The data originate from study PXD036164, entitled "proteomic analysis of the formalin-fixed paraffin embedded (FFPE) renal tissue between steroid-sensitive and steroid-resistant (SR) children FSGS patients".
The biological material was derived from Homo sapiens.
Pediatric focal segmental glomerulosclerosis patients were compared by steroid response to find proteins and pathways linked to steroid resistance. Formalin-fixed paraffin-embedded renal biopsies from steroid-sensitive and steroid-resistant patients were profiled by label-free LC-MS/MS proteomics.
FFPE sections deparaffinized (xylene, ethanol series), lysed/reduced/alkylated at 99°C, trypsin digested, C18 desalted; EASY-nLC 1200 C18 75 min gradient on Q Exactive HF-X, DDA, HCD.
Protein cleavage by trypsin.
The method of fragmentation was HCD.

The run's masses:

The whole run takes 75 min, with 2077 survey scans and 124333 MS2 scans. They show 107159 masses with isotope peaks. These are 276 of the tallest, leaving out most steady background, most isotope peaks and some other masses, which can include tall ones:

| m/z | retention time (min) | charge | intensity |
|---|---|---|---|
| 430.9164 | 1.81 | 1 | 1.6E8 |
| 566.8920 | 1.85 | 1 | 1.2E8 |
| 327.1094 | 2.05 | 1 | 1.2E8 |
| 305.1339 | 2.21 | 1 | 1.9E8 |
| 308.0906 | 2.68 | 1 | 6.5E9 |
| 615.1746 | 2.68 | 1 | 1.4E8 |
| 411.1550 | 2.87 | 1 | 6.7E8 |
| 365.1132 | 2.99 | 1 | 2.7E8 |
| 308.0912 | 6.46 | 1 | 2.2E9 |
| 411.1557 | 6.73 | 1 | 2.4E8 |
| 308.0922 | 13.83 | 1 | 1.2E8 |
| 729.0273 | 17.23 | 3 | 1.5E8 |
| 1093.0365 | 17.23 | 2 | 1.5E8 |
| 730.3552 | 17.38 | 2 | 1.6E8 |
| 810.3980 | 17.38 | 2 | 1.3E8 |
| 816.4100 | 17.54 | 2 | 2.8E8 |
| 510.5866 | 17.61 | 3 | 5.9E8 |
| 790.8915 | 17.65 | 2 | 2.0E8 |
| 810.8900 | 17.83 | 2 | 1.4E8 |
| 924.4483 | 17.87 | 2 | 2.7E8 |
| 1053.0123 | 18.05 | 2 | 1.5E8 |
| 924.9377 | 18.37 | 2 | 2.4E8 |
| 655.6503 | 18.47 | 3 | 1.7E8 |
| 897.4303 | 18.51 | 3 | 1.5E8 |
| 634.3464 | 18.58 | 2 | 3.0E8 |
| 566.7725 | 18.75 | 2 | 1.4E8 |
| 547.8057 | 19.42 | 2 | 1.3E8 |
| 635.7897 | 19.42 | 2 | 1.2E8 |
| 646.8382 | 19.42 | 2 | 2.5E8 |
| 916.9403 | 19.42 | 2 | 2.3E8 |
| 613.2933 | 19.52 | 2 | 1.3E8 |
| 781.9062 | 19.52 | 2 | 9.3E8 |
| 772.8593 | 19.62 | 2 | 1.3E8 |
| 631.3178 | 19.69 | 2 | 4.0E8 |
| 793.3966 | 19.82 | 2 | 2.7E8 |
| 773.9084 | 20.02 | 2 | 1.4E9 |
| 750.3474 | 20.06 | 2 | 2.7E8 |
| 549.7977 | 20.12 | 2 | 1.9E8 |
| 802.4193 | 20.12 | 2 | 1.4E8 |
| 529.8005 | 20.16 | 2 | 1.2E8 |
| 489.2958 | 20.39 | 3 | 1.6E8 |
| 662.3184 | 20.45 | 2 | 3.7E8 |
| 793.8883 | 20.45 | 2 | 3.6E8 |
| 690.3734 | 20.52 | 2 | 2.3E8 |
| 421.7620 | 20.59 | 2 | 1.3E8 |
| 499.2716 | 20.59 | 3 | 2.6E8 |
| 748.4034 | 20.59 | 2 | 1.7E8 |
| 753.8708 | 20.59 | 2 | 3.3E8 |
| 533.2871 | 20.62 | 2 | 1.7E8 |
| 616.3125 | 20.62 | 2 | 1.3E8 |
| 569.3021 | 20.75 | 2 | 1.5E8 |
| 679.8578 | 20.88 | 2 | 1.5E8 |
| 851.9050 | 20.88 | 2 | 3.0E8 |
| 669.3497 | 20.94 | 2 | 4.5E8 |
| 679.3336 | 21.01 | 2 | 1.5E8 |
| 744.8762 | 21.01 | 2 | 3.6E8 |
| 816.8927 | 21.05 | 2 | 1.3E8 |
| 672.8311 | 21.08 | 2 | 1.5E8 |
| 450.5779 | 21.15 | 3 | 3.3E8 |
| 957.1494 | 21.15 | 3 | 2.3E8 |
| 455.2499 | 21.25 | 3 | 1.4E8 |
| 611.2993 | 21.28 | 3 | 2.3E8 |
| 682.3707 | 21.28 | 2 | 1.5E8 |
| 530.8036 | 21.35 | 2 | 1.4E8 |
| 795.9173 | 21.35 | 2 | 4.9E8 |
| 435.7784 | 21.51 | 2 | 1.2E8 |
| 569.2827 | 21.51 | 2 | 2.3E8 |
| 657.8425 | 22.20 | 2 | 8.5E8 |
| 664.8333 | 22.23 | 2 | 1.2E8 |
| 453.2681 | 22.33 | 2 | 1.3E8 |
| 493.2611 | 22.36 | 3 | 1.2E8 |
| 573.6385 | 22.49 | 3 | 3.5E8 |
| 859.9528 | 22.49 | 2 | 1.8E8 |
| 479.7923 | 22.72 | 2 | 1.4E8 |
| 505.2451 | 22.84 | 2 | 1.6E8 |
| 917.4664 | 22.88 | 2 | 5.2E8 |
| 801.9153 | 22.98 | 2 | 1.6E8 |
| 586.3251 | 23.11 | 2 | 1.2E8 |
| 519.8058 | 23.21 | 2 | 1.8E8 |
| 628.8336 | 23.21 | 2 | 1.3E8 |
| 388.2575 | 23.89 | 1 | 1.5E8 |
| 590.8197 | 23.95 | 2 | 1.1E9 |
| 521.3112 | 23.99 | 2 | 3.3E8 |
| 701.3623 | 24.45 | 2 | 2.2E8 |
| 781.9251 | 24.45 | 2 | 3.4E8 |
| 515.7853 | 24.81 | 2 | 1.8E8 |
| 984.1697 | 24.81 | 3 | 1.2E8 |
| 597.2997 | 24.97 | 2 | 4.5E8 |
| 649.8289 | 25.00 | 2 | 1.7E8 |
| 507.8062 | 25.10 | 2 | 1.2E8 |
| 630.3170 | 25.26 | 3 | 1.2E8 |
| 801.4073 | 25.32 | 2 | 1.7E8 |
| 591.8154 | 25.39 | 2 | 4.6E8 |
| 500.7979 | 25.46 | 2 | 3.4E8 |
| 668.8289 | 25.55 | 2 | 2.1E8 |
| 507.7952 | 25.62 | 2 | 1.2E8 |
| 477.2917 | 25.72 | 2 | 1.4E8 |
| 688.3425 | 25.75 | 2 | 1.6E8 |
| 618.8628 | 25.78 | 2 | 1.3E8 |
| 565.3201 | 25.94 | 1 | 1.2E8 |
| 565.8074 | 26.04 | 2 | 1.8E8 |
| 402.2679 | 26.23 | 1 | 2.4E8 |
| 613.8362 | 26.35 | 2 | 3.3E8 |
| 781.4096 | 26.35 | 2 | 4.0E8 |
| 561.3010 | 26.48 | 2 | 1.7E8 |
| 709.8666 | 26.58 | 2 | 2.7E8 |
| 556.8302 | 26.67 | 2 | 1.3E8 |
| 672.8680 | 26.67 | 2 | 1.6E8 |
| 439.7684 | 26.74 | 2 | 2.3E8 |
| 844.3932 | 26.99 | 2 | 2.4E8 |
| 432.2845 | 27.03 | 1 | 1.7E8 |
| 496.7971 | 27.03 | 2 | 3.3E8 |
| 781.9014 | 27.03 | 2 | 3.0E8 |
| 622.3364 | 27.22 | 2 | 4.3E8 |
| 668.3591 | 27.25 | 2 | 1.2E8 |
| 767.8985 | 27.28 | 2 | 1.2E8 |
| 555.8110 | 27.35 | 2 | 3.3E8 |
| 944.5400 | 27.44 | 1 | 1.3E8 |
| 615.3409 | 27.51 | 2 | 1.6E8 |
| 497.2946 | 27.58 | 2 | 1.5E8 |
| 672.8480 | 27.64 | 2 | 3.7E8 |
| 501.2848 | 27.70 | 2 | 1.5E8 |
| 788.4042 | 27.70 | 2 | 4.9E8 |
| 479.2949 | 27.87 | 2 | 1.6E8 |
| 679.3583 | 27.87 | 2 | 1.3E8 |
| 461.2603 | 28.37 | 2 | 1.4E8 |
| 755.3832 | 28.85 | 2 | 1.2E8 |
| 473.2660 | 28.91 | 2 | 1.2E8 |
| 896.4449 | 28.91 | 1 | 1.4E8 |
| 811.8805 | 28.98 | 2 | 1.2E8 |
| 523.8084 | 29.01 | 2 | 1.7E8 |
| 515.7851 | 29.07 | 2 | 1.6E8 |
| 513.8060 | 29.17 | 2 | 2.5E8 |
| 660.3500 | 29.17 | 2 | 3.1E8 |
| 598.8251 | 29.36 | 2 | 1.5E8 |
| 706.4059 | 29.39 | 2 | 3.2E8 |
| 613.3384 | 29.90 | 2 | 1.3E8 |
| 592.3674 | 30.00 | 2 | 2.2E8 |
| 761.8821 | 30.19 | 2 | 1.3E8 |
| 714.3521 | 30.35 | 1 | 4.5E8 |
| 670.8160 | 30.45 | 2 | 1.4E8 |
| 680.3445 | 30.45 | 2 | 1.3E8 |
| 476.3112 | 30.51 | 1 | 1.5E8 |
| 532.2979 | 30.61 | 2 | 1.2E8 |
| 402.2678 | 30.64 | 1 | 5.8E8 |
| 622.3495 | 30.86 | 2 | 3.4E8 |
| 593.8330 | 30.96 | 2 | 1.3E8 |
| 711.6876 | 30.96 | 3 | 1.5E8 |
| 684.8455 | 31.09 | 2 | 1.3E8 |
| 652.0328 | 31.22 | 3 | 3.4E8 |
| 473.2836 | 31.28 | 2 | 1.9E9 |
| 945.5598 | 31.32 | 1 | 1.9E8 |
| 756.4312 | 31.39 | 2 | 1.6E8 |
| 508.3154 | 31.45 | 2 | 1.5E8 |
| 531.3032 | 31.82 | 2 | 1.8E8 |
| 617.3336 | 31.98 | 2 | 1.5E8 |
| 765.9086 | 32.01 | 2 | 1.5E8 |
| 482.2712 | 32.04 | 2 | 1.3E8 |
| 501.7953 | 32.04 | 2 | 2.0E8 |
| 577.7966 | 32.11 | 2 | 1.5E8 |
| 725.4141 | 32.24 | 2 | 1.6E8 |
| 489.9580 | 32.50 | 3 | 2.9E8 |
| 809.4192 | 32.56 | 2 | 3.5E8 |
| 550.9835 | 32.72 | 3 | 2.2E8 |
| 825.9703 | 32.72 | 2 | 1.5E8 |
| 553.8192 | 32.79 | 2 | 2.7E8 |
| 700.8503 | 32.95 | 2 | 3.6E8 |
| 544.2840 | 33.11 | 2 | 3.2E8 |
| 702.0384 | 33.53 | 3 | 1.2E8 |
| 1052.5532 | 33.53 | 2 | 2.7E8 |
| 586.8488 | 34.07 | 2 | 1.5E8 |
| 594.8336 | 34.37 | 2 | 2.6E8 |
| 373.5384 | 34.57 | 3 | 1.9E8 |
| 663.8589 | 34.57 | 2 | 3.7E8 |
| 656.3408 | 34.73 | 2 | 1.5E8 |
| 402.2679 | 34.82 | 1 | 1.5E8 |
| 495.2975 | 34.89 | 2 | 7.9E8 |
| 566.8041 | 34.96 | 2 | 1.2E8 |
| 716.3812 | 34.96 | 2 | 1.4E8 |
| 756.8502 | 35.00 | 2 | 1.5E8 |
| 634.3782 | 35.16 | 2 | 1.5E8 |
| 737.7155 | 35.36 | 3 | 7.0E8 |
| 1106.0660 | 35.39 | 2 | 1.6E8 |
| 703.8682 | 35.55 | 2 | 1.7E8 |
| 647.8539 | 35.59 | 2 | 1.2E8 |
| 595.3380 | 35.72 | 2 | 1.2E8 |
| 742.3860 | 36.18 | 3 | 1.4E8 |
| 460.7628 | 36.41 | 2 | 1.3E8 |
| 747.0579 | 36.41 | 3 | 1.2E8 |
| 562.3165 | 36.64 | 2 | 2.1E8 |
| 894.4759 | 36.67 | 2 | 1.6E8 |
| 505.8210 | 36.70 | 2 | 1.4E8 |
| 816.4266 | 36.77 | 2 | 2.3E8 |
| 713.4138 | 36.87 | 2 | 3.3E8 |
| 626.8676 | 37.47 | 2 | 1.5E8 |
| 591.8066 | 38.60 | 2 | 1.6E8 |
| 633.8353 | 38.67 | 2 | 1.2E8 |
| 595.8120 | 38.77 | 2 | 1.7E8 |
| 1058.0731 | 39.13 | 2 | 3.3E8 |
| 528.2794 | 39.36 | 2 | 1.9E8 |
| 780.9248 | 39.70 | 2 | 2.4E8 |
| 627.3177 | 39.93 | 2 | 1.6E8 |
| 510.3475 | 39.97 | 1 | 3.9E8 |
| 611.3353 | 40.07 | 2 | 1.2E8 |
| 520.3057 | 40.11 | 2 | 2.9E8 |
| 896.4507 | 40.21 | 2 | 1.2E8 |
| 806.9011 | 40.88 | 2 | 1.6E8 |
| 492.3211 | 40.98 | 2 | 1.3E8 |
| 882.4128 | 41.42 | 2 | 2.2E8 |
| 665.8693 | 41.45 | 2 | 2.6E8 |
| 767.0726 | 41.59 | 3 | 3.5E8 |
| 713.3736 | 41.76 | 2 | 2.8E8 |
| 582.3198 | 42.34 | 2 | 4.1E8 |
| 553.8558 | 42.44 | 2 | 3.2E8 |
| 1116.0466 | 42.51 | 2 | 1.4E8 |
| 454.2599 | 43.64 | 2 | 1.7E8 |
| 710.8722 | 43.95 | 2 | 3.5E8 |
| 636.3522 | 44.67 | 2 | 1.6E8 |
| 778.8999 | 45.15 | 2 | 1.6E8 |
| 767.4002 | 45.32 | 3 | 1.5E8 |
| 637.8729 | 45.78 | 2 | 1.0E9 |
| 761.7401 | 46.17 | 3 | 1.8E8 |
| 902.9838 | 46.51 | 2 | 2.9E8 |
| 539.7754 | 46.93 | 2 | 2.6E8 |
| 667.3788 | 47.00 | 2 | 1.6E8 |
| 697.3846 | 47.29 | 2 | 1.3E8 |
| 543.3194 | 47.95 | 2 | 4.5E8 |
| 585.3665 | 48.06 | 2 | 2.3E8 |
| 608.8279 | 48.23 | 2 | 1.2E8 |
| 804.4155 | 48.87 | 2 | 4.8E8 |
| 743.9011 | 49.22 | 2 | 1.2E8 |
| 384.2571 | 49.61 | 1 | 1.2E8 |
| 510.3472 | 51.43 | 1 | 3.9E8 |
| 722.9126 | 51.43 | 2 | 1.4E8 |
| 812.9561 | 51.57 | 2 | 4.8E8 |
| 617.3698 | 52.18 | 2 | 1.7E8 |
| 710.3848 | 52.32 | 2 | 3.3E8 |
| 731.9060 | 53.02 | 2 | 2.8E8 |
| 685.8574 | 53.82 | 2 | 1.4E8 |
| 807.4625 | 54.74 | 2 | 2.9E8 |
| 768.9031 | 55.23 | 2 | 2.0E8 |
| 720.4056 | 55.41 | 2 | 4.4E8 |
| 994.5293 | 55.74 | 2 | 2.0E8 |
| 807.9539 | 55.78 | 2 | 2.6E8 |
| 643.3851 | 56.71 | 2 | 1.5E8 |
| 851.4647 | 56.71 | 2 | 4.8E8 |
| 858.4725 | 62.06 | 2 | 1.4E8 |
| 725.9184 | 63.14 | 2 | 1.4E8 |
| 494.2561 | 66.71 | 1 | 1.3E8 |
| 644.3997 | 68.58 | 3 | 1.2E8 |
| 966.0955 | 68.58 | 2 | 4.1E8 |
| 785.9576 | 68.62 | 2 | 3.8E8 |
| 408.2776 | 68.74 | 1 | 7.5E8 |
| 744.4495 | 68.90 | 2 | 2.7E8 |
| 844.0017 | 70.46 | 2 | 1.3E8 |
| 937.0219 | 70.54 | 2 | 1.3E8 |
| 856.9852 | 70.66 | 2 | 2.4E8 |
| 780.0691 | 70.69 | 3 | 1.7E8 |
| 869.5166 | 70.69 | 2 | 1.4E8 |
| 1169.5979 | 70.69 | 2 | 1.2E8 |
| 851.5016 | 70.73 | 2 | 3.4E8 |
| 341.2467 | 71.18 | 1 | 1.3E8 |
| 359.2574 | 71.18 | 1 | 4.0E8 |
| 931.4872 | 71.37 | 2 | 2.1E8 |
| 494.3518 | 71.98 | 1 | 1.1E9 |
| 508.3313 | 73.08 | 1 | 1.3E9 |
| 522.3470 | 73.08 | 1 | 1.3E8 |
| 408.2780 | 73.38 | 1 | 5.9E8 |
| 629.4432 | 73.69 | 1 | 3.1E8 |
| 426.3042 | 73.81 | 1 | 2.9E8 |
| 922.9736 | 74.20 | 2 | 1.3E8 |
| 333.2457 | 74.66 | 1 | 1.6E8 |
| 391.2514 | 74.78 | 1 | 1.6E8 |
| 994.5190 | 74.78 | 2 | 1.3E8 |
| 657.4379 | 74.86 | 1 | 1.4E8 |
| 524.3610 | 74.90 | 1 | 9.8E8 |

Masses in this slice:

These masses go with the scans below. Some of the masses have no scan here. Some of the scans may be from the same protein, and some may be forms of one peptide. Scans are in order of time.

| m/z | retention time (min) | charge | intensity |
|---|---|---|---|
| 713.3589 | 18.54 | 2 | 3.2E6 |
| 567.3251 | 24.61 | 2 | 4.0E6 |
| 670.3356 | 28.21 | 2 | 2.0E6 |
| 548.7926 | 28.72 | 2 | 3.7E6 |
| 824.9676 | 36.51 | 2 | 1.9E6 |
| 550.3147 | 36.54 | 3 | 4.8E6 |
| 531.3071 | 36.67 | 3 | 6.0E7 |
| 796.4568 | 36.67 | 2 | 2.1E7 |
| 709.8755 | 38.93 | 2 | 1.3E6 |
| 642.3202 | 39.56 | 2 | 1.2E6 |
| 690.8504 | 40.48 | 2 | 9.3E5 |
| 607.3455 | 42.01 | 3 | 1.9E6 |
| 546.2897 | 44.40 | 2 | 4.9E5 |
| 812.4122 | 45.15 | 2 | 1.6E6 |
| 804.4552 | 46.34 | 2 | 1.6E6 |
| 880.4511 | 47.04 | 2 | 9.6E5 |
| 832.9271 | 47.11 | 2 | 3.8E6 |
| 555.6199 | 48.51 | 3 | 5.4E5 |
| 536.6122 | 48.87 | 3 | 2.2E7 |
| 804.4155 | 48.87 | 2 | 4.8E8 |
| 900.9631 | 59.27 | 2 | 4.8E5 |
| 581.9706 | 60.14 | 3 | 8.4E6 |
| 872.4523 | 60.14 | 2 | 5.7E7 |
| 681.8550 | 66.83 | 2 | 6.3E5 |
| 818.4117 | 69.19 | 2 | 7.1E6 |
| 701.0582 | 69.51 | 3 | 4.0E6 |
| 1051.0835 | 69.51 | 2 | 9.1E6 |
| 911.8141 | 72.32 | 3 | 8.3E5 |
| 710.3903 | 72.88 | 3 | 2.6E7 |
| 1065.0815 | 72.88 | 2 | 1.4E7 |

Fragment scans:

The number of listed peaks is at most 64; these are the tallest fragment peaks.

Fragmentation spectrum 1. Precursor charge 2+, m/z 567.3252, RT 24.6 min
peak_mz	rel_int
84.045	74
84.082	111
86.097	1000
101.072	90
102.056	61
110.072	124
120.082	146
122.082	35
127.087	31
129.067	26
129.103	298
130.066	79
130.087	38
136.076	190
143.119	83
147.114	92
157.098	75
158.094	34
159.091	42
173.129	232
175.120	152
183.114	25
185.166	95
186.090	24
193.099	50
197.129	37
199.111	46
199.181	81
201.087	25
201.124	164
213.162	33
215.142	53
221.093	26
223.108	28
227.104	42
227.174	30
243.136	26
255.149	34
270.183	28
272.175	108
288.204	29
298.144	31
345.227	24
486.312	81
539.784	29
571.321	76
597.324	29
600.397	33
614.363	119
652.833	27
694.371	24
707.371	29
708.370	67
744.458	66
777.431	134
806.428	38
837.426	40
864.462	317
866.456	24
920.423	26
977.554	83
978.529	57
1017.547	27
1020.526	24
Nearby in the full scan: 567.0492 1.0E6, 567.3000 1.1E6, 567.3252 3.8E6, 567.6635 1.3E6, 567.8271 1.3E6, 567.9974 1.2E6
Peak annotations: imm. L/I at 86.097, y7 at 864.462, a2 at 129.103, internal-IS-CO at 173.129, imm. Y at 136.076, internal-IS at 201.124, y1 at 175.120, y6 at 777.431, y5 at 614.363, y2 at 272.175, internal-VI-CO at 185.166, imm. Q at 101.072, y8 at 977.554, y4 at 486.312, b2 at 157.098, imm. Q-NH3 at 84.045, internal-TL at 215.142, internal-TL-H2O at 197.129, y2-NH3 at 255.149, y1-NH3 at 158.094, internal-VI at 213.162, b3 at 270.183, internal-IS-H2O at 183.114
Assignment: GVISYQTLPR
P(correct): 99%
Alternatives: nothing close
From: Pleckstrin homology domain-containing family A member 5 (PLEKHA5, Q9HAU0)

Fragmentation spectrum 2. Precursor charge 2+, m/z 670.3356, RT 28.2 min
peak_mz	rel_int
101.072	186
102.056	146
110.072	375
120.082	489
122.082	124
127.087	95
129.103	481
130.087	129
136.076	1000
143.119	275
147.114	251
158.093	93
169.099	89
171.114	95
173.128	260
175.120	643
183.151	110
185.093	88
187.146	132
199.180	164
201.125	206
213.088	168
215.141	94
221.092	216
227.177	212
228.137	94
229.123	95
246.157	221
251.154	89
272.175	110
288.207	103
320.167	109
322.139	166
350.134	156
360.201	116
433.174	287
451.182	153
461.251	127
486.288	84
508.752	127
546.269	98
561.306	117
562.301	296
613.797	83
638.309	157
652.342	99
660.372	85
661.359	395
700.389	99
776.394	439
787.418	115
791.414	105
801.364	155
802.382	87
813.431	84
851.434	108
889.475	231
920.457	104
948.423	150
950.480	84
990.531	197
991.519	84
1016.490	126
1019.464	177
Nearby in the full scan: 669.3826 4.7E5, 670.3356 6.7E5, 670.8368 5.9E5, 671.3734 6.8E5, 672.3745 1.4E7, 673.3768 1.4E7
Peak annotations: imm. Y at 136.076, y1 at 175.120, b7 at 776.394, imm. E at 102.056, a2 at 183.151, y7 at 851.434, y4-H2O at 546.269, y1-NH3 at 158.093, y10^2 at 613.797
Assignment: LPDYSSIEIM(ox)R
P(correct): 50%
Alternatives: nothing close
From: E3 ubiquitin-protein ligase TRIP12 (TRIP12, Q14669), if the peptide is right

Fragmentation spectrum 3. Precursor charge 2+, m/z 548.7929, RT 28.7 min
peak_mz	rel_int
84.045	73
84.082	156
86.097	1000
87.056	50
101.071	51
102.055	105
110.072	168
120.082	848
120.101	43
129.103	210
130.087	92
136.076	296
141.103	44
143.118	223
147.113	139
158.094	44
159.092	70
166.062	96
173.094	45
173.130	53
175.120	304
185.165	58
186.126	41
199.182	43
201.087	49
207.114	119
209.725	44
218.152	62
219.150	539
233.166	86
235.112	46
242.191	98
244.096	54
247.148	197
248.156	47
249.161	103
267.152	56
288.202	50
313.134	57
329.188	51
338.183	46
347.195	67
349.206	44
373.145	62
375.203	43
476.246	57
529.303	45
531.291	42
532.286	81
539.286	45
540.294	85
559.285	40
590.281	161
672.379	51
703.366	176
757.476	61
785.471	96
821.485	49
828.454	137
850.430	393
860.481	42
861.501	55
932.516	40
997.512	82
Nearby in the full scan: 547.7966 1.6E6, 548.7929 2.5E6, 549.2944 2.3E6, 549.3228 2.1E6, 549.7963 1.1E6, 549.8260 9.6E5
Peak annotations: imm. L/I at 86.097, imm. F at 120.082, a2 at 219.150, y7 at 850.430, y1-H2O at 129.103, b2 at 247.148, y6 at 703.366, y5 at 590.281, imm. K-NH3 at 84.082, y1 at 147.113, imm. E at 102.055, y1-NH3 at 130.087, y8 at 997.512, imm. E-H2O at 84.045, y3 at 347.195, y2 at 218.152, y4 at 476.246, internal-NE at 244.096, y3-H2O at 329.188, imm. N at 87.056, internal-EA at 201.087, internal-EA-CO at 173.094, internal-FIN at 375.203
Assignment: VFFINEEAK
P(correct): 99%
Alternatives: nothing close
From: Pleckstrin homology domain-containing family A member 5 (PLEKHA5, Q9HAU0)

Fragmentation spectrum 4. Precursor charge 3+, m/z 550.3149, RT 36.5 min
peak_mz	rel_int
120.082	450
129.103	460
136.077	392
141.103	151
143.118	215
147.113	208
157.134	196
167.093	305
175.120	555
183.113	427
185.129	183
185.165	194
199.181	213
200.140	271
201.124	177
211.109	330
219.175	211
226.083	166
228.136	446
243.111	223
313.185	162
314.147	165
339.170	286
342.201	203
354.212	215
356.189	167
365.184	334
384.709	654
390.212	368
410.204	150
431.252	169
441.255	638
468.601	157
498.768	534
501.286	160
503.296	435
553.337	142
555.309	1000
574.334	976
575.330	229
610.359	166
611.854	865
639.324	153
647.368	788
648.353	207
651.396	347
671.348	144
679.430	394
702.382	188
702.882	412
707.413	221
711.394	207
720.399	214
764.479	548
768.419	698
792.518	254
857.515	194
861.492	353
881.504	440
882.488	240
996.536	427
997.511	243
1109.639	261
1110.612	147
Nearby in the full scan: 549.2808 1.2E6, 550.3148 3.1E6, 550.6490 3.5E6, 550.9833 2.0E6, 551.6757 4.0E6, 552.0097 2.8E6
Peak annotations: y10^2 at 555.309, y6 at 574.334, y11^2 at 611.854, y12^2 at 647.368, b7 at 768.419, y7^2 at 384.709, y8^2 at 441.255, y1 at 175.120, y9^2 at 498.768, b2 at 228.136, b8 at 881.504, y5 at 503.296, y9 at 996.536, y13-NH3^2 at 702.882, y4 at 390.212, b2-NH3 at 211.109, b3-NH3 at 339.170, a2 at 200.140, internal-NQ at 243.111, y13^2 at 711.394, internal-AL-CO at 157.134, b13^2 at 702.382, internal-AL at 185.129, b3 at 356.189, internal-NQA at 314.147, b4-NH3 at 410.204
Assignment: LNQALLDLH(cam)ALGSAR
P(correct): 90%
Alternatives: nothing close
From: Ferritin light chain (FTL, P02792)

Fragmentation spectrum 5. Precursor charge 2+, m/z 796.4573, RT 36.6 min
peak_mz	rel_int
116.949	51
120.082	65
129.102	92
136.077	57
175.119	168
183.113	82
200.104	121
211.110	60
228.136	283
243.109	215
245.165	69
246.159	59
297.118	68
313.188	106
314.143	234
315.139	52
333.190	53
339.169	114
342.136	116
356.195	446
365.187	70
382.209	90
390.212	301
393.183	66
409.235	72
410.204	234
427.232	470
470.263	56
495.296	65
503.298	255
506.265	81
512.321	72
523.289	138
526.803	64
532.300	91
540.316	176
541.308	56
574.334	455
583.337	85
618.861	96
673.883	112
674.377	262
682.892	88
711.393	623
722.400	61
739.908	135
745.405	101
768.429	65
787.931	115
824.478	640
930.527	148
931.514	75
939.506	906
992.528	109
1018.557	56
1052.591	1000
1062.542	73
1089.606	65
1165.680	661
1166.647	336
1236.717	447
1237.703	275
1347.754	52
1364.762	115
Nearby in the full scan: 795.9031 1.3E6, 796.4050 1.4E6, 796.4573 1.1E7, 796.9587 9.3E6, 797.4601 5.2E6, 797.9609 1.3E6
Relative to scan 4, this peptide measures about 57.02 Da lighter. Shared peaks include scan 4's b2, b3, b7, y1, y4, y5 and y6. Shifted by that mass, divided by the ion's charge: scan 4's b13^2 to 673.883, y9 to 939.506, y9^2 to 470.263, y10^2 to 526.803, y11^2 to 583.337.
Peak annotations: y10 at 1052.591, y9 at 939.506, y11 at 1165.680, y8 at 824.478, y7 at 711.393, b4 at 427.232, y6 at 574.334, y12 at 1236.717, b3 at 356.195, y4 at 390.212, b2 at 228.136, y13-NH3^2 at 674.377, y5 at 503.298, b4-NH3 at 410.204, internal-NQ at 243.109, b5 at 540.316, y1 at 175.119, b5-NH3 at 523.289, y14^2 at 739.908, internal-QA at 200.104, precursor-NH3^2 at 787.931, y13 at 1364.762, b3-NH3 at 339.169, b13^2 at 673.883, internal-QAL at 313.188, y12^2 at 618.861, y13^2 at 682.892, y11^2 at 583.337, a5 at 512.321, b10 at 1089.606, b7 at 768.429, y10^2 at 526.803, b2-NH3 at 211.110, y2 at 246.159, y9^2 at 470.263, b9 at 1018.557, y3 at 333.190, y13-NH3 at 1347.754
Assignment: LNQALLDLHALGSAR
P(correct): 99%
Alternatives: nothing close
From: Ferritin light chain (FTL, P02792)

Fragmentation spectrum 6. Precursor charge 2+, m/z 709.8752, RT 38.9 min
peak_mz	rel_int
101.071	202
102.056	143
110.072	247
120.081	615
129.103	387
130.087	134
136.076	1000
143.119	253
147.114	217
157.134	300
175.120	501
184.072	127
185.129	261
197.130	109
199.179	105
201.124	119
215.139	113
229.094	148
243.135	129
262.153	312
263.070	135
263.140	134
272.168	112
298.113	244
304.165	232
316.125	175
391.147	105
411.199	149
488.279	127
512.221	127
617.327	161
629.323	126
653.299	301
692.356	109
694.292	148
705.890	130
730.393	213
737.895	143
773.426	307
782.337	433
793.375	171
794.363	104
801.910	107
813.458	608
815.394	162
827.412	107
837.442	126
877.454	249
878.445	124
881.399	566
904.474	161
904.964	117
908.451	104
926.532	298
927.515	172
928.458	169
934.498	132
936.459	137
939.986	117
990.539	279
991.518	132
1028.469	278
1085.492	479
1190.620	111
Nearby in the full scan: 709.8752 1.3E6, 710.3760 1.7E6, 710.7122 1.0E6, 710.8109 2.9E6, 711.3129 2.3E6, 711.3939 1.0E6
Peak annotations: y1 at 175.120, y8-CH4SO at 926.532, y8 at 990.539, y7 at 877.454, b3-H2O at 298.113, y2 at 304.165, b3 at 316.125, y5 at 617.327, b4-H2O at 411.199, b2 at 229.094, imm. E at 102.056, y4 at 488.279
Assignment: (cam)-GNSIIM(ox)LEALER
P(correct): 70%
Alternatives: nothing close
From: Putative small nuclear ribonucleoprotein G-like protein 15 (SNRPGP15, A8MWD9) (or a close relative), if the peptide is right

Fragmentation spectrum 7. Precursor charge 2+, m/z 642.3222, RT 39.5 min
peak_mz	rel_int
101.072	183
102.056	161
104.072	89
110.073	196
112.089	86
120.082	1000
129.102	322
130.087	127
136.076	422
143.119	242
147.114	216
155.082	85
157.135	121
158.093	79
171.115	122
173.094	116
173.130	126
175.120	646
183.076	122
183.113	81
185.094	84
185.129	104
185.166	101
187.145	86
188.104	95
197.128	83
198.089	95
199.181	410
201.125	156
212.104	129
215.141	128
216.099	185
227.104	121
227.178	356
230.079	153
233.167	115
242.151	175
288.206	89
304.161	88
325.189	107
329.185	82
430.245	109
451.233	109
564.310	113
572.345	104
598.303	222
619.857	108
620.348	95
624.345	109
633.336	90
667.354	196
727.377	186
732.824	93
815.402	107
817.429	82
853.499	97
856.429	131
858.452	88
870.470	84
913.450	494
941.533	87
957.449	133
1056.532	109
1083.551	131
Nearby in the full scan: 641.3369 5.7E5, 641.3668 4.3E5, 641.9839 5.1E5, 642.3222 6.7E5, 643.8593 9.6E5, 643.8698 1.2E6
Peak annotations: imm. F at 120.082, y1 at 175.120, y7 at 913.450, imm. Y at 136.076, y5 at 727.377, internal-AGL at 242.151, a1 at 102.056, y6 at 856.429, y9 at 1083.551, b2-H2O at 183.076, a2 at 173.094, y4 at 564.310, y3 at 451.233, b8-H2O at 815.402, y2 at 304.161, imm. R-NH3 at 112.089, y1-NH3 at 158.093
Assignment: EAGLGEYLFER
P(correct): 99%
Alternatives: nothing close
From: Ferritin light chain (FTL, P02792)

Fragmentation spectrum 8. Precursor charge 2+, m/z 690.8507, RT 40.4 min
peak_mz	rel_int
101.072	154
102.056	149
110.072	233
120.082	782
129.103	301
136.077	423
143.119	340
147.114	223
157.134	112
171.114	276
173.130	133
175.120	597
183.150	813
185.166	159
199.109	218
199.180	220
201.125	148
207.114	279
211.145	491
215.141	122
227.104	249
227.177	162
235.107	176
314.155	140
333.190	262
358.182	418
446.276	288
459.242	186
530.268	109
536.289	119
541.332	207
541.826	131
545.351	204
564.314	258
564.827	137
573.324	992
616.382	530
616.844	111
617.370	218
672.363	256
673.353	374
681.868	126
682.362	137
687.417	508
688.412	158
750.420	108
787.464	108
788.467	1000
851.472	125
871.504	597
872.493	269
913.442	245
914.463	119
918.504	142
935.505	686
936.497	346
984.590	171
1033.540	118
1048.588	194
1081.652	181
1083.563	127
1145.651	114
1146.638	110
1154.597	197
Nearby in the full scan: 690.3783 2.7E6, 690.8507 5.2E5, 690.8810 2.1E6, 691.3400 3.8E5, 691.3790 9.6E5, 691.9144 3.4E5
Relative to scan 7, this peptide measures about 97.06 Da heavier. The peaks in common include scan 7's y1, y4, y7 and y9.
Peak annotations: imm. F at 120.082, y1 at 175.120, imm. Y at 136.077, y4 at 564.314, b2 at 227.104, y7 at 913.442, a2 at 199.109, y10 at 1154.597, imm. E at 102.056, y9 at 1083.563
Assignment: PEAGLGEYLFER
P(correct): 60%
Alternatives: nothing close
From: Ferritin light chain (FTL, P02792), if the peptide is right

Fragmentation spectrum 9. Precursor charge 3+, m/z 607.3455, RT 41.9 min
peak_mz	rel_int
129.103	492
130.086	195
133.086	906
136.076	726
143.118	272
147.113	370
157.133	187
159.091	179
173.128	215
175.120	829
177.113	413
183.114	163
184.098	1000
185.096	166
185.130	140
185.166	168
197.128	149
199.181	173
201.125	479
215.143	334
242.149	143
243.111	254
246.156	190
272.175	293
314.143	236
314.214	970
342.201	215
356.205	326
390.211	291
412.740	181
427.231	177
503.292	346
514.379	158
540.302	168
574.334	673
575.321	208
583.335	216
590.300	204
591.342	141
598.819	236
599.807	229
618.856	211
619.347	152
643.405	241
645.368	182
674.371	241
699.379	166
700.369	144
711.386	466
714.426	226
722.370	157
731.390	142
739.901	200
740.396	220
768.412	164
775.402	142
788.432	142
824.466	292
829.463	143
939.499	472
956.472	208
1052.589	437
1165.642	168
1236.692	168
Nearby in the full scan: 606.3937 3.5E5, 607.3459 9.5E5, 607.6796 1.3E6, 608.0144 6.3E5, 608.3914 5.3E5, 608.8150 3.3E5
Relative to scan 4, the neutral mass is about 171.09 Da heavier. The peaks in common include that scan's y1, y4, y5 and y6.
Peak annotations: y1 at 175.120, y6 at 574.334, a1 at 201.125, y9 at 939.499, y7 at 711.386, y10 at 1052.589, y5 at 503.292, y7^2 at 356.205, y8 at 824.466, y4 at 390.211, y13-NH3^2 at 674.371, internal-NQA at 314.143, y11^2 at 583.335, b2 at 342.201, y12^2 at 618.856, y14^2 at 739.901, y2 at 246.156, y8^2 at 412.740, internal-LNQA at 427.231, y12 at 1236.692, b6 at 768.412, internal-ALG at 242.149, y14-NH3^2 at 731.390
Assignment: K(succ)LNQALLDLHALGSAR
P(correct): 90%
Alternatives: nothing close
From: Ferritin light chain (FTL, P02792)

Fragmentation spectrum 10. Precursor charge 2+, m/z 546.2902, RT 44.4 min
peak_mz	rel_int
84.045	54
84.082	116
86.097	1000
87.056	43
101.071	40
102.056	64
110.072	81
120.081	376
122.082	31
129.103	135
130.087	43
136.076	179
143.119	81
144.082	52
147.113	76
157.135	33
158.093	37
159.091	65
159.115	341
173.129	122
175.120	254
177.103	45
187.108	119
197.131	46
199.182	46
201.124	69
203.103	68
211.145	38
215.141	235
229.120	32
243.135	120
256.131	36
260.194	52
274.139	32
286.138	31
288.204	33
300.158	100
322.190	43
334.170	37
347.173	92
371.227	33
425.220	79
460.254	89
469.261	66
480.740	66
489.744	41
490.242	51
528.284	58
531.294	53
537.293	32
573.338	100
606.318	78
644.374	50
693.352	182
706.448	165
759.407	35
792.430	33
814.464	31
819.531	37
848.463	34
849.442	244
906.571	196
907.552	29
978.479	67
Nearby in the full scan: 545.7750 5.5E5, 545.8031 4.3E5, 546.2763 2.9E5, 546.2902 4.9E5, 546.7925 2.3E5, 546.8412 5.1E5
Peak annotations: imm. L/I at 86.097, imm. F at 120.081, internal-VS-CO at 159.115, y1 at 175.120, y7 at 849.442, a2 at 215.141, y5 at 693.352, b2 at 243.135, internal-VS at 187.108, b3 at 300.158, y5^2 at 347.173, imm. H at 110.072, y7^2 at 425.220, y4 at 606.318, y8 at 978.479, y3 at 469.261, y8-H2O^2 at 480.740, imm. E at 102.056, imm. E-H2O at 84.045, y8^2 13C at 490.242, y2 at 322.190, y8^2 at 489.744, y1-NH3 at 158.093, y6 at 792.430, precursor-H2O^2 at 537.293
Assignment: LEGVSHFFR
P(correct): 99%
Alternatives: nothing close
From: Ferritin light chain (FTL, P02792)

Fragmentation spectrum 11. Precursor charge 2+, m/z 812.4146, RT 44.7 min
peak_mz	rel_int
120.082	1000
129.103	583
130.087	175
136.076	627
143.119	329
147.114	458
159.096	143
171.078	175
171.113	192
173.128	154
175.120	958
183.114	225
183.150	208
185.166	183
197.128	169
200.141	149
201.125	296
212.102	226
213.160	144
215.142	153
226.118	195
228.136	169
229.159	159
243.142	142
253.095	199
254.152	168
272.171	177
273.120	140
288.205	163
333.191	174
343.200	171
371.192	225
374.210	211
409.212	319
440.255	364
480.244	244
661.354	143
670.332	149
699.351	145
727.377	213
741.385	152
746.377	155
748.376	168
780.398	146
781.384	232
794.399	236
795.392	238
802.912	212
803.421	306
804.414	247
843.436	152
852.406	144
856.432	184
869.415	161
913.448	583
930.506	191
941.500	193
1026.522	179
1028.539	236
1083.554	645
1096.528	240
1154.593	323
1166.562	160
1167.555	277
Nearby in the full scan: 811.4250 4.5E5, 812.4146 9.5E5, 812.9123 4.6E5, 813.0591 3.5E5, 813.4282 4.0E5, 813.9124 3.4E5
Relative to scan 7, this peptide measures about 340.18 Da heavier. The peaks in common include that scan's y1, y5, y6, y7 and y9.
Peak annotations: imm. F at 120.082, y1 at 175.120, y9 at 1083.554, imm. Y at 136.076, y7 at 913.448, a2 at 143.119, y10 at 1154.593, internal-EAGL at 371.192, y5 at 727.377, b2 at 171.113, y6 at 856.432, y8 at 1026.522, b3 at 228.136, a3 at 200.141
Assignment: LGGP(ox)EAGLGEYLFER
P(correct): 75%
Alternatives: nothing close
From: Ferritin light chain (FTL, P02792), if the peptide is right

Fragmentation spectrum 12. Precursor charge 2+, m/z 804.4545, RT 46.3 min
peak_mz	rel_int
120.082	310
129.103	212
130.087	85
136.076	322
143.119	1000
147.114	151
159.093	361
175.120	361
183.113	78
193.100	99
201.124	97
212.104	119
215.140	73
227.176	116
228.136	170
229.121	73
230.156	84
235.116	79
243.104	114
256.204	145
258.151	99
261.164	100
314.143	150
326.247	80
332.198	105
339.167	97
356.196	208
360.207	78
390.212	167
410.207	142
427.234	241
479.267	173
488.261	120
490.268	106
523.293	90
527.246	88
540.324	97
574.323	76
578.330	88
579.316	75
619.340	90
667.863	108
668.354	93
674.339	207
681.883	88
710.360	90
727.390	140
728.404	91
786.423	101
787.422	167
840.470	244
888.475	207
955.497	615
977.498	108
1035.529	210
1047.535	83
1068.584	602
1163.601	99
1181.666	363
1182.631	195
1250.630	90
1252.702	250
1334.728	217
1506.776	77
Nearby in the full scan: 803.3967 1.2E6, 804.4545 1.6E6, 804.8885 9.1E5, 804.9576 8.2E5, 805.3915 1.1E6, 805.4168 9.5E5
Relative to scan 5, the neutral mass is about 15.99 Da heavier. Recurring here: scan 5's b2, b3, b4, b5, y1, y4 and y6. Moved by the same mass, divided by the ion's charge: scan 5's b13^2 to 681.883, y7 to 727.390, y8 to 840.470, y9 to 955.497, y10 to 1068.584.
Peak annotations: y9 at 955.497, y10 at 1068.584, y11 at 1181.666, y1 at 175.120, y12 at 1252.702, y8 at 840.470, b4 at 427.234, b3 at 356.196, b2 at 228.136, y4 at 390.212, b4-NH3 at 410.207, y7 at 727.390, b3-NH3 at 339.167, b5 at 540.324, b5-NH3 at 523.293, y7-NH3 at 710.360, b13^2 at 681.883, y6 at 574.323
Assignment: LNQALLDLH(ox)ALGSAR
P(correct): 90%
Alternatives: nothing close
From: Ferritin light chain (FTL, P02792)

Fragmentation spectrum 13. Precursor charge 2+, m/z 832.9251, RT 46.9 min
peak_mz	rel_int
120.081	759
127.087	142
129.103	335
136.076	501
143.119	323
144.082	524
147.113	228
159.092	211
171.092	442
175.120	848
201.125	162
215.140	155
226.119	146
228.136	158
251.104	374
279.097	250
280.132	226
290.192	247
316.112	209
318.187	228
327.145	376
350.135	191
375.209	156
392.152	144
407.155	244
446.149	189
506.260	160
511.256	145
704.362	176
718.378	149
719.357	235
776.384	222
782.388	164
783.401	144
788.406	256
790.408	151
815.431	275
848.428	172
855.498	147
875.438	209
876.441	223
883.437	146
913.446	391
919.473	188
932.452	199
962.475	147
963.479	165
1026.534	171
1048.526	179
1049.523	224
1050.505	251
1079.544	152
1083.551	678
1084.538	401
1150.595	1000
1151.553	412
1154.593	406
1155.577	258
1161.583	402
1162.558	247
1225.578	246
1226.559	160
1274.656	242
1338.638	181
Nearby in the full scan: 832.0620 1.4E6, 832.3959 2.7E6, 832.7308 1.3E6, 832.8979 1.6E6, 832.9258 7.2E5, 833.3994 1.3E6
Compared with scan 7, this peptide measures about 381.21 Da heavier. Recurring here: that scan's y1, y7 and y9.
Peak annotations: y1 at 175.120, imm. F at 120.081, y9 at 1083.551, imm. Y at 136.076, y10 at 1154.593, y7 at 913.446, a2 at 143.119, y12^2 at 719.357, y14^2 at 776.384, internal-GEY at 350.135, y8 at 1026.534, b3 at 228.136, b5 at 511.256
Assignment: LGGPE(cam)AGLGEYLFER
P(correct): 60%
Alternatives: (cam)-LGGPEAGLGEYLFER [15%]
From: Ferritin light chain (FTL, P02792), if the peptide is right

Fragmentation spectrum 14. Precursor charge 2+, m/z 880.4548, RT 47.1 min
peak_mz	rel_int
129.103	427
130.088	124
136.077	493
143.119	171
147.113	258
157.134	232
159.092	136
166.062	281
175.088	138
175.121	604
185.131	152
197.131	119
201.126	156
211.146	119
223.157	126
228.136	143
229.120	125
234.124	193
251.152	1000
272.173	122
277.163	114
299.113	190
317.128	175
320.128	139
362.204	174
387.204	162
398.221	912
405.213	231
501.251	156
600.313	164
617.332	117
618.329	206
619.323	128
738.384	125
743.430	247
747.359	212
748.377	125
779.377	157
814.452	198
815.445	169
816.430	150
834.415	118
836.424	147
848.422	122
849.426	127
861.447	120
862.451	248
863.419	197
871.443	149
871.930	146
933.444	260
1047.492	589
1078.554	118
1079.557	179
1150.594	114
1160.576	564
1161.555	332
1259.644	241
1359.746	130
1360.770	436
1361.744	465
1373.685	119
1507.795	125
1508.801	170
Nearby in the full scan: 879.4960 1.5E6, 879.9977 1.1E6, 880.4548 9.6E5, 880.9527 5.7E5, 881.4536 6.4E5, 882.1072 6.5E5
Peak annotations: y1 at 175.121, y8 at 1047.492, y9 at 1160.576, y7 at 933.444, y10 at 1259.644, a2 at 157.134, y3 at 405.213, y6 at 747.359, y5 at 618.329, b5 at 600.313, b3 at 387.204, y12-H2O^2 at 779.377, b4 at 501.251, b2 at 185.131, precursor-H2O^2 at 871.443, y13-NH3^2 at 836.424, precursor-NH3^2 at 871.930, imm. W at 159.092, y11 at 1373.685
Assignment: AIW(ox)NVINWENVTER
P(correct): 40%
Alternatives: nothing close
From: Superoxide dismutase [Mn], mitochondrial (SOD2, P04179), if the peptide is right

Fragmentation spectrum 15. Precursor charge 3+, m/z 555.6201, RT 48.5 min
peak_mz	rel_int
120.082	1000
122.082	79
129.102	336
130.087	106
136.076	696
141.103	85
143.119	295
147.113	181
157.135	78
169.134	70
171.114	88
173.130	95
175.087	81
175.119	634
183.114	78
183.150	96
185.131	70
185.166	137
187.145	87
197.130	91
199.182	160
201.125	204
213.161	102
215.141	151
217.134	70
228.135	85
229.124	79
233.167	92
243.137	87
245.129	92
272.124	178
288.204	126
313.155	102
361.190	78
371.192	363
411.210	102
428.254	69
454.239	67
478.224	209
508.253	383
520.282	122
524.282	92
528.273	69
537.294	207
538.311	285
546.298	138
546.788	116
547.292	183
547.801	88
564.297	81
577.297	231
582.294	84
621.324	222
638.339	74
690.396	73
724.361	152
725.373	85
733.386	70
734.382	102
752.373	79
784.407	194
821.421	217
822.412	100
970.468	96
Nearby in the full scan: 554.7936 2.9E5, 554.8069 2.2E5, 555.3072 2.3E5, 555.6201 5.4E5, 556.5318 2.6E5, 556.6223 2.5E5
Peak annotations: imm. F at 120.082, imm. Y at 136.076, y1 at 175.119, y3 at 508.253, a2 at 143.119, y5 at 784.407, b9-H2O at 734.382, y7 at 970.468, b2 at 171.114, b3 at 228.135, b7 at 582.294, y2 at 361.190, b5 at 454.239
Assignment: LGGPEAGLGEYLFE(cam)R
P(correct): 90%
Alternatives: nothing close
From: Ferritin light chain (FTL, P02792)

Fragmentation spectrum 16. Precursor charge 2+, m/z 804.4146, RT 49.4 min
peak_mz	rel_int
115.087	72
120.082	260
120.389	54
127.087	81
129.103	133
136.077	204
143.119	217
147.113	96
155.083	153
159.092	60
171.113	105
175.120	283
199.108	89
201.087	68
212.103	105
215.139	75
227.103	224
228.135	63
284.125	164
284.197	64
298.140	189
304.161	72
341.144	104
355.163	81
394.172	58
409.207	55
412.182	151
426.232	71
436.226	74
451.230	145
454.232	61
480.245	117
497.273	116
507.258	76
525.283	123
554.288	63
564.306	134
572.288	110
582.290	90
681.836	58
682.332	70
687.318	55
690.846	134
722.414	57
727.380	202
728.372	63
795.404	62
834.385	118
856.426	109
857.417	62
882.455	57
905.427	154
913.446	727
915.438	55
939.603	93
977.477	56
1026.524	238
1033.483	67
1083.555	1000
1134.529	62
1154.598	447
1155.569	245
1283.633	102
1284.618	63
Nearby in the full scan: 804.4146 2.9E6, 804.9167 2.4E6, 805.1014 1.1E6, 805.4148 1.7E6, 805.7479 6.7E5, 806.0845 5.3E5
Against scan 15, the neutral mass is about 57.02 Da lighter. Recurring here: scan 15's b2, b3, b5, b7 and y1. Shifted by that mass: scan 15's y2 to 304.161, y3 to 451.230, y5 to 727.380, y7 to 913.446.
Peak annotations: y9 at 1083.555, y7 at 913.446, y10 at 1154.598, y1 at 175.120, imm. F at 120.082, y8 at 1026.524, internal-PE at 227.103, a2 at 143.119, imm. Y at 136.077, y5 at 727.380, internal-PEA at 298.140, internal-GPE at 284.125, internal-GP at 155.083, y3 at 451.230, y12^2 at 690.846, y6 at 856.426, internal-GGP at 212.103, b2 at 171.113, y11 at 1283.633, b7 at 582.290, internal-PE-CO at 199.108, internal-GPEA at 355.163, internal-GP-CO at 127.087, b6-H2O at 507.258, b5-H2O at 436.226, y2 at 304.161, y12-NH3^2 at 682.332, internal-EA at 201.087, b3 at 228.135, precursor-H2O^2 at 795.404, b5 at 454.232, y12-H2O^2 at 681.836
Assignment: LGGPEAGLGEYLFER
P(correct): 99%
Alternatives: nothing close
From: Ferritin light chain (FTL, P02792)

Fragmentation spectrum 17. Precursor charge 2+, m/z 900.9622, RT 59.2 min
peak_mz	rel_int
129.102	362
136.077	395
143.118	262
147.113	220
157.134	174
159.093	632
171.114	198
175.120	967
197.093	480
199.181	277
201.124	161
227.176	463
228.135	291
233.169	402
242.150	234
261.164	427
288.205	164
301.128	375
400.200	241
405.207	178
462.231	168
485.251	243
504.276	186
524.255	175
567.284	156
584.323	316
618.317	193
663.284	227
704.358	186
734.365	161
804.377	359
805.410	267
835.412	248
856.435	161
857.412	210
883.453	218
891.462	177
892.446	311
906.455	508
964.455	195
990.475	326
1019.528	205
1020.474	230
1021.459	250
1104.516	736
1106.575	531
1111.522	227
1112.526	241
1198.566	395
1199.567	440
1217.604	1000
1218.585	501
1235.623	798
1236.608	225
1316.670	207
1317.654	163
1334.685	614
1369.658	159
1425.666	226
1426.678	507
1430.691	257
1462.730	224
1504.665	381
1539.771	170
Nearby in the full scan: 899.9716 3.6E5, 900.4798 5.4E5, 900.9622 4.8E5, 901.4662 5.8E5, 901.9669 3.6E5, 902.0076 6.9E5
Peak annotations: y9 at 1217.604, y1 at 175.120, y8 at 1104.516, imm. W at 159.093, y9-H2O at 1199.567, y6 at 804.377, y7 at 990.475, b5 at 584.323, precursor-NH3^2 at 892.446, y11 at 1430.691, b4 at 485.251, internal-WNV at 400.200, y10 at 1316.670, y5 at 618.317, y4 at 504.276, y3 at 405.207, a2 at 157.134, y13-H2O^2 at 856.435, b5-NH3 at 567.284
Assignment: AIWNVINWE(cam)NVTER
P(correct): 90%
Alternatives: nothing close
From: Superoxide dismutase [Mn], mitochondrial (SOD2, P04179)

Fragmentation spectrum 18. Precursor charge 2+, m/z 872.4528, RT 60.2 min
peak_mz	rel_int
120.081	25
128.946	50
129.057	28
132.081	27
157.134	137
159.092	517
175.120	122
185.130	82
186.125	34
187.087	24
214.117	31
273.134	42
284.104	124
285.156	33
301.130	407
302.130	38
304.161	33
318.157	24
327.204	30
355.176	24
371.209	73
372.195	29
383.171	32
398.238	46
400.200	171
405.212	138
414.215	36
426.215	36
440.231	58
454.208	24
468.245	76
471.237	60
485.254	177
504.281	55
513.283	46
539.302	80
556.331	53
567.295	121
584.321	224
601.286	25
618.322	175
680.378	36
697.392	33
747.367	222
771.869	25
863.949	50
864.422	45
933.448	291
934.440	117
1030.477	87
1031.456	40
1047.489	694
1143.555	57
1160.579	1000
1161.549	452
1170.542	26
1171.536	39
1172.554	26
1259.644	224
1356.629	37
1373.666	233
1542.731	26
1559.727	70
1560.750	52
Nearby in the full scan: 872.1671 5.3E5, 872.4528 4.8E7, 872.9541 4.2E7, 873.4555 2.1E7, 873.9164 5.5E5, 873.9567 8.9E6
Compared with scan 17, the neutral mass is about 57.02 Da lighter. Shared peaks include that scan's b4, b5, y1, y3, y4 and y5. Shifted by that mass: scan 17's y6 to 747.367, y7 to 933.448, y8 to 1047.489, y9 to 1160.579, y10 to 1259.644.
Peak annotations: y9 at 1160.579, y8 at 1047.489, imm. W at 159.092, internal-WN at 301.130, y7 at 933.448, y10 at 1259.644, b5 at 584.321, y6 at 747.367, b4 at 485.254, y5 at 618.322, internal-WNV at 400.200, y3 at 405.212, a2 at 157.134, y1 at 175.120, b5-NH3 at 567.295, y8-NH3 at 1030.477, b2 at 185.130, b3 at 371.209, y9-NH3 at 1143.555, y4 at 504.281, a5 at 556.331, internal-IWNV at 513.283, internal-WN-CO at 273.134, b6-NH3 at 680.378, internal-IWN at 414.215, y2 at 304.161, internal-NVI at 327.204, y12-NH3 at 1542.731, y12-NH3^2 at 771.869
Assignment: AIWNVINWENVTER
P(correct): 99%
Alternatives: nothing close
From: Superoxide dismutase [Mn], mitochondrial (SOD2, P04179)

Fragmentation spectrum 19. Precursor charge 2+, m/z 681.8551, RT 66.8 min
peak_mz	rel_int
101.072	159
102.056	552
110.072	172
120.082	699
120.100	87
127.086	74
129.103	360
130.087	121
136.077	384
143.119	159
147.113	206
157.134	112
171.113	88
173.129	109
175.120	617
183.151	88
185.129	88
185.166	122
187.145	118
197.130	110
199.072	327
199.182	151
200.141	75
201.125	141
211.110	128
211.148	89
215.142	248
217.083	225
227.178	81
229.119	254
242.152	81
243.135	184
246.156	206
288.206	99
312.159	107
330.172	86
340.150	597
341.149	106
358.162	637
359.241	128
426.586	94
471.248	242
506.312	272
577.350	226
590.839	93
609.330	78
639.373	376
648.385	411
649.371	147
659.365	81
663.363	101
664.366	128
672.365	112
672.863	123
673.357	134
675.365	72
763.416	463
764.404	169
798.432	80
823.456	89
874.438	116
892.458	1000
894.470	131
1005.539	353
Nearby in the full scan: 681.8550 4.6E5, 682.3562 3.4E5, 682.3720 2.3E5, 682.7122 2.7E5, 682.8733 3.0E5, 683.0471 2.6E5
Peak annotations: y8 at 892.458, imm. F at 120.082, b3 at 358.162, y1 at 175.120, b3-H2O at 340.150, imm. E at 102.056, y7 at 763.416, y6 at 648.385, y9 at 1005.539, internal-SE-H2O at 199.072, y4 at 506.312, b2 at 229.119, internal-EI-CO at 215.142, b4 at 471.248, y5 at 577.350, internal-SE at 217.083, y2 at 246.156, internal-EI at 243.135, a2 at 201.125, y3 at 359.241, b2-H2O at 211.110, y8-H2O at 874.438, internal-LA-CO at 157.134, internal-LA at 185.129, a3 at 330.172
Assignment: (fo)-ISEIEDAAFLAR
P(correct): 90%
Alternatives: nothing close
From: Erlin-2 (ERLIN2, O94905) (or a close relative)

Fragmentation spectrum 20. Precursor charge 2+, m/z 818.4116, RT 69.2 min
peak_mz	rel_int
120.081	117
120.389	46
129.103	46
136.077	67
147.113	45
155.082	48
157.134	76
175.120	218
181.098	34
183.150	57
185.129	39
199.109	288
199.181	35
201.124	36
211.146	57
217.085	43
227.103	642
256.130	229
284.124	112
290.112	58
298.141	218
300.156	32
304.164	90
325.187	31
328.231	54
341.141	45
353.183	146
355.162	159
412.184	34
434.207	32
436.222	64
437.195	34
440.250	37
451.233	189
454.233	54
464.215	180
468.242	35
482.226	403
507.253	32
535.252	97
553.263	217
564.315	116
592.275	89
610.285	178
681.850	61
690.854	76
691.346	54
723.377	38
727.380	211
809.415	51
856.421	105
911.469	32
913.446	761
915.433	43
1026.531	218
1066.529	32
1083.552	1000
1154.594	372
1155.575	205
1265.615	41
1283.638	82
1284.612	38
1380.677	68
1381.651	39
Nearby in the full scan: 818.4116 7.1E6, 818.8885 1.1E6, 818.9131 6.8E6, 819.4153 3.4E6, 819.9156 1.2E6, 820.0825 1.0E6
Against scan 16, this peptide measures about 27.99 Da heavier. Recurring here: scan 16's y5, y6, y7, y8, y9, y10, y11 and y12^2. Moved by the same mass: that scan's b2 to 199.109, b3 to 256.130, b5 to 482.226, b7 to 610.285.
Peak annotations: y9 at 1083.552, y7 at 913.446, internal-PE at 227.103, b5 at 482.226, y10 at 1154.594, b2 at 199.109, b3 at 256.130, y1 at 175.120, y8 at 1026.531, internal-PEA at 298.141, b6 at 553.263, y5 at 727.380, y3 at 451.233, b5-H2O at 464.215, b7 at 610.285, internal-GPEA at 355.162, b4 at 353.183, imm. F at 120.081, y4 at 564.315, internal-GPE at 284.124, y6 at 856.421, b6-H2O at 535.252, y2 at 304.164, b7-H2O at 592.275, y11 at 1283.638, y12^2 at 690.854, y12 at 1380.677, imm. Y at 136.077, y12-H2O^2 at 681.850, a5 at 454.233, internal-GP at 155.082, y11-H2O at 1265.615, b8 at 723.377, b2-H2O at 181.098, internal-LGE at 300.156, y9-NH3 at 1066.529, y3-NH3 at 434.207, a4 at 325.187
Assignment: (fo)-LGGPEAGLGEYLFER
P(correct): 85%
Alternatives: nothing close
From: Ferritin light chain (FTL, P02792)

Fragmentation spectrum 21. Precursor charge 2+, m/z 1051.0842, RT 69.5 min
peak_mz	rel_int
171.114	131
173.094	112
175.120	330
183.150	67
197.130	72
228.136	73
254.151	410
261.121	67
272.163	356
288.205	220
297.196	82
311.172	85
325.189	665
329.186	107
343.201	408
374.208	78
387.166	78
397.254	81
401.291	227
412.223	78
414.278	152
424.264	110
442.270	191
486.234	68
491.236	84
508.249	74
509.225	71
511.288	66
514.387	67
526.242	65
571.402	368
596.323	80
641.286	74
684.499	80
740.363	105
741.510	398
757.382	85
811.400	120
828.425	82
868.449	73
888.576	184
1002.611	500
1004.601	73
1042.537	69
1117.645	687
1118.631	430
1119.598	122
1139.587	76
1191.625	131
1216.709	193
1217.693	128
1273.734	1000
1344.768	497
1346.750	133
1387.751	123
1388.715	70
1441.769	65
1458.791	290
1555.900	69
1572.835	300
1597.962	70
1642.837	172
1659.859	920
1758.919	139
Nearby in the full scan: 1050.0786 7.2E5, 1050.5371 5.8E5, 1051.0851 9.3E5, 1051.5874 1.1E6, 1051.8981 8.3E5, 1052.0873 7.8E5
Peak annotations: y12 at 1273.734, y16 at 1659.859, y10 at 1117.645, b4-H2O at 325.189, y9 at 1002.611, y13 at 1344.768, b3-H2O at 254.151, b4 at 343.201, y7 at 741.510, y5 at 571.402, b3 at 272.163, y1 at 175.120, y15 at 1572.835, y14 at 1458.791, y3 at 401.291, y2 at 288.205, y11 at 1216.709, b5 at 442.270, y8 at 888.576, y16-NH3 at 1642.837, b2 at 171.114, b9-NH3 at 811.400, internal-TA at 173.094, b5-H2O at 424.264, b8-NH3 at 740.363, b8 at 757.382, b9 at 828.425, internal-SNNA at 387.166, internal-AGV at 228.136, b6-H2O at 511.288, y14-NH3 at 1441.769
Assignment: GLTAVSNNAGVDNFGLGLLLR
P(correct): 99%
Alternatives: nothing close
From: Succinyl-CoA:3-ketoacid coenzyme A transferase 1, mitochondrial (OXCT1, P55809)

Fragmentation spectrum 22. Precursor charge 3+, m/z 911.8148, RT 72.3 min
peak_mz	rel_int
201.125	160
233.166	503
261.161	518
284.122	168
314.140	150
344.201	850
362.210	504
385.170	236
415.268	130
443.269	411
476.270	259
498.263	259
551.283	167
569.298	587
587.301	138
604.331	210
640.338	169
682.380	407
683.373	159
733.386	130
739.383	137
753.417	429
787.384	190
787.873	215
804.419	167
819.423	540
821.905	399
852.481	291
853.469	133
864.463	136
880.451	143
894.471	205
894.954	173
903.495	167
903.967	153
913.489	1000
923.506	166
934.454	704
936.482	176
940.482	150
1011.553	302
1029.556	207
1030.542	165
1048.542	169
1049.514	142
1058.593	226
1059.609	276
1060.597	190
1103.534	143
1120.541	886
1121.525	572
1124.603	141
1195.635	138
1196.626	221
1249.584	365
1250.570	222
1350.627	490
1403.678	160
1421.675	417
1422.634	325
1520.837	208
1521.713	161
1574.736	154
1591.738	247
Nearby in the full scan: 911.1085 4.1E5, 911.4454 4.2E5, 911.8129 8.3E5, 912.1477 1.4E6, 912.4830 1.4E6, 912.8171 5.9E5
Peak annotations: y9 at 1120.541, b3-H2O at 344.201, y8 at 934.454, internal-PSEALA at 569.298, y7 at 819.423, b2 at 261.161, b3 at 362.210, a2 at 233.166, y11 at 1350.627, y12 at 1421.675, b4-H2O at 443.269, y10 at 1249.584, b10-H2O at 1011.553, internal-PSEAL at 498.263, y4 at 476.270, y14 at 1591.738, y14-NH3^2 at 787.873, y5 at 604.331, b10 at 1029.556, y14-H2O^2 at 787.384, y17-NH3^2 at 936.482, y12-H2O at 1403.678, internal-TV at 201.125, y14-NH3 at 1574.736, y5-NH3 at 587.301
Assignment: LFTVPSEALAIAVATEWDSQQDTIK
P(correct): 99%
Alternatives: nothing close
From: ATP synthase mitochondrial F1 complex assembly factor 2 (ATPAF2, Q8N5M1)

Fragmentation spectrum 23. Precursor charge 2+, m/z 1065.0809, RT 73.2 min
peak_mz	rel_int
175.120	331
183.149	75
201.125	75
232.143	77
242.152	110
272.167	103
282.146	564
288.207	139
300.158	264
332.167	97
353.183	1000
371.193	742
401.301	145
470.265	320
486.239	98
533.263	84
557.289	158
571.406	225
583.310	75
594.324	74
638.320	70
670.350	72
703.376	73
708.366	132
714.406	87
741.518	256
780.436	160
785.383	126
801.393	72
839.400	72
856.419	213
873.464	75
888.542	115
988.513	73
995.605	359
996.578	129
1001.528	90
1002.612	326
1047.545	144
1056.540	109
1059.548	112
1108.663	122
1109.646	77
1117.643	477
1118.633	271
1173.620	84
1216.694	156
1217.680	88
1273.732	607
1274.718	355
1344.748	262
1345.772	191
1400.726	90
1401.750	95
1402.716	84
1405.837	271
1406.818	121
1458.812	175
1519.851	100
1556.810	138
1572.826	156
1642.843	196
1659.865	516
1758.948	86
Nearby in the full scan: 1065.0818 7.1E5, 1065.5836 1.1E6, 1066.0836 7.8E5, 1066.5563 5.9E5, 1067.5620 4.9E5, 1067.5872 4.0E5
Compared with scan 21, the neutral mass is about 27.99 Da heavier. Recurring here: that scan's y9, y10, y11, y12, y13, y14, y15 and y16. Moved by the same mass: that scan's b3 to 300.158, b4 to 371.193, b5 to 470.265, b8 to 785.383, b9 to 856.419.
Peak annotations: b4-H2O at 353.183, b4 at 371.193, y12 at 1273.732, b3-H2O at 282.146, y16 at 1659.865, y10 at 1117.643, y1 at 175.120, y9 at 1002.612, b5 at 470.265, b3 at 300.158, y13 at 1344.748, b9 at 856.419, y16-NH3 at 1642.843, y14 at 1458.812, b6 at 557.289, y15 at 1572.826, y11 at 1216.694, y2 at 288.207, b8 at 785.383, precursor-NH3^2 at 1056.540, y17 at 1758.948, b9-NH3 at 839.400
Assignment: (fo)-GLTAVSNNAGVDNFGLGLLLR
P(correct): 85%
Alternatives: nothing close
From: Succinyl-CoA:3-ketoacid coenzyme A transferase 1, mitochondrial (OXCT1, P55809)

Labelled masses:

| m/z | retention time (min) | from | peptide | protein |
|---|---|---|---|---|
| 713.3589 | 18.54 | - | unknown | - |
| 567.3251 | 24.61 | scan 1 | GVISYQTLPR | PLEKHA5 |
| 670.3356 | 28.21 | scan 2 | LPDYSSIEIM(ox)R (uncertain) | TRIP12, if the peptide is right |
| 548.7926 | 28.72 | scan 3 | VFFINEEAK | PLEKHA5 |
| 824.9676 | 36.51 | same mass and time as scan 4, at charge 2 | LNQALLDLH(cam)ALGSAR | FTL |
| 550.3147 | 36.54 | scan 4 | LNQALLDLH(cam)ALGSAR | FTL |
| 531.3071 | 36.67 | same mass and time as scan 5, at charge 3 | LNQALLDLHALGSAR | FTL |
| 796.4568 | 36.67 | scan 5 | LNQALLDLHALGSAR | FTL |
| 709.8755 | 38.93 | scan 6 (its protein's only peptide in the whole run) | (cam)-GNSIIM(ox)LEALER (uncertain) | SNRPGP15 (or a close relative), if the peptide is right (rests on one peptide) |
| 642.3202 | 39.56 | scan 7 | EAGLGEYLFER | FTL |
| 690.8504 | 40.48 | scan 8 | PEAGLGEYLFER (uncertain) | FTL, if the peptide is right |
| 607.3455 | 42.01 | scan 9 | K(succ)LNQALLDLHALGSAR | FTL |
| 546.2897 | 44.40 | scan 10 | LEGVSHFFR | FTL |
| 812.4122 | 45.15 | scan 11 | LGGP(ox)EAGLGEYLFER (uncertain) | FTL, if the peptide is right |
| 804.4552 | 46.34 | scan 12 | LNQALLDLH(ox)ALGSAR | FTL |
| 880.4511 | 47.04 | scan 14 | AIW(ox)NVINWENVTER (only a guess) | SOD2, if the peptide is right |
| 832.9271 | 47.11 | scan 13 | LGGPE(cam)AGLGEYLFER (uncertain) | FTL, if the peptide is right |
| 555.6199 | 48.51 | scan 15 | LGGPEAGLGEYLFE(cam)R | FTL |
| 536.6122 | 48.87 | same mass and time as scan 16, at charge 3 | LGGPEAGLGEYLFER | FTL |
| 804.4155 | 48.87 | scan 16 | LGGPEAGLGEYLFER | FTL |
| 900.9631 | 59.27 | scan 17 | AIWNVINWE(cam)NVTER | SOD2 |
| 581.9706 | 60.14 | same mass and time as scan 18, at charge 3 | AIWNVINWENVTER | SOD2 |
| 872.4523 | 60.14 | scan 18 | AIWNVINWENVTER | SOD2 |
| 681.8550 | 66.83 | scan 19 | (fo)-ISEIEDAAFLAR | ERLIN2 (or a close relative) |
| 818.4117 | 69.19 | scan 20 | (fo)-LGGPEAGLGEYLFER | FTL |
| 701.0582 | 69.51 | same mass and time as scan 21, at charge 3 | GLTAVSNNAGVDNFGLGLLLR | OXCT1 |
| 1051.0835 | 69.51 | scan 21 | GLTAVSNNAGVDNFGLGLLLR | OXCT1 |
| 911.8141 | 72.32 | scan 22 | LFTVPSEALAIAVATEWDSQQDTIK | ATPAF2 |
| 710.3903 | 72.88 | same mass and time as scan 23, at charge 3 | (fo)-GLTAVSNNAGVDNFGLGLLLR | OXCT1 |
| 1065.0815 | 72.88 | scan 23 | (fo)-GLTAVSNNAGVDNFGLGLLLR | OXCT1 |

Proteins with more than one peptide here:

- Scans 1 and 3: 2 peptides of Pleckstrin homology domain-containing family A member 5 (PLEKHA5, Q9HAU0). These scans cover residues 26-34 and 432-441 of its 1116 residues.
- Scans 4, 5, 7, 9, 10, 12, 15, 16 and 20: 5 peptides of Ferritin light chain (FTL, P02792). These scans cover residues 45-53, 106-121 and 155-169 of its 175 residues. Scans 8, 11 and 13 may belong here too.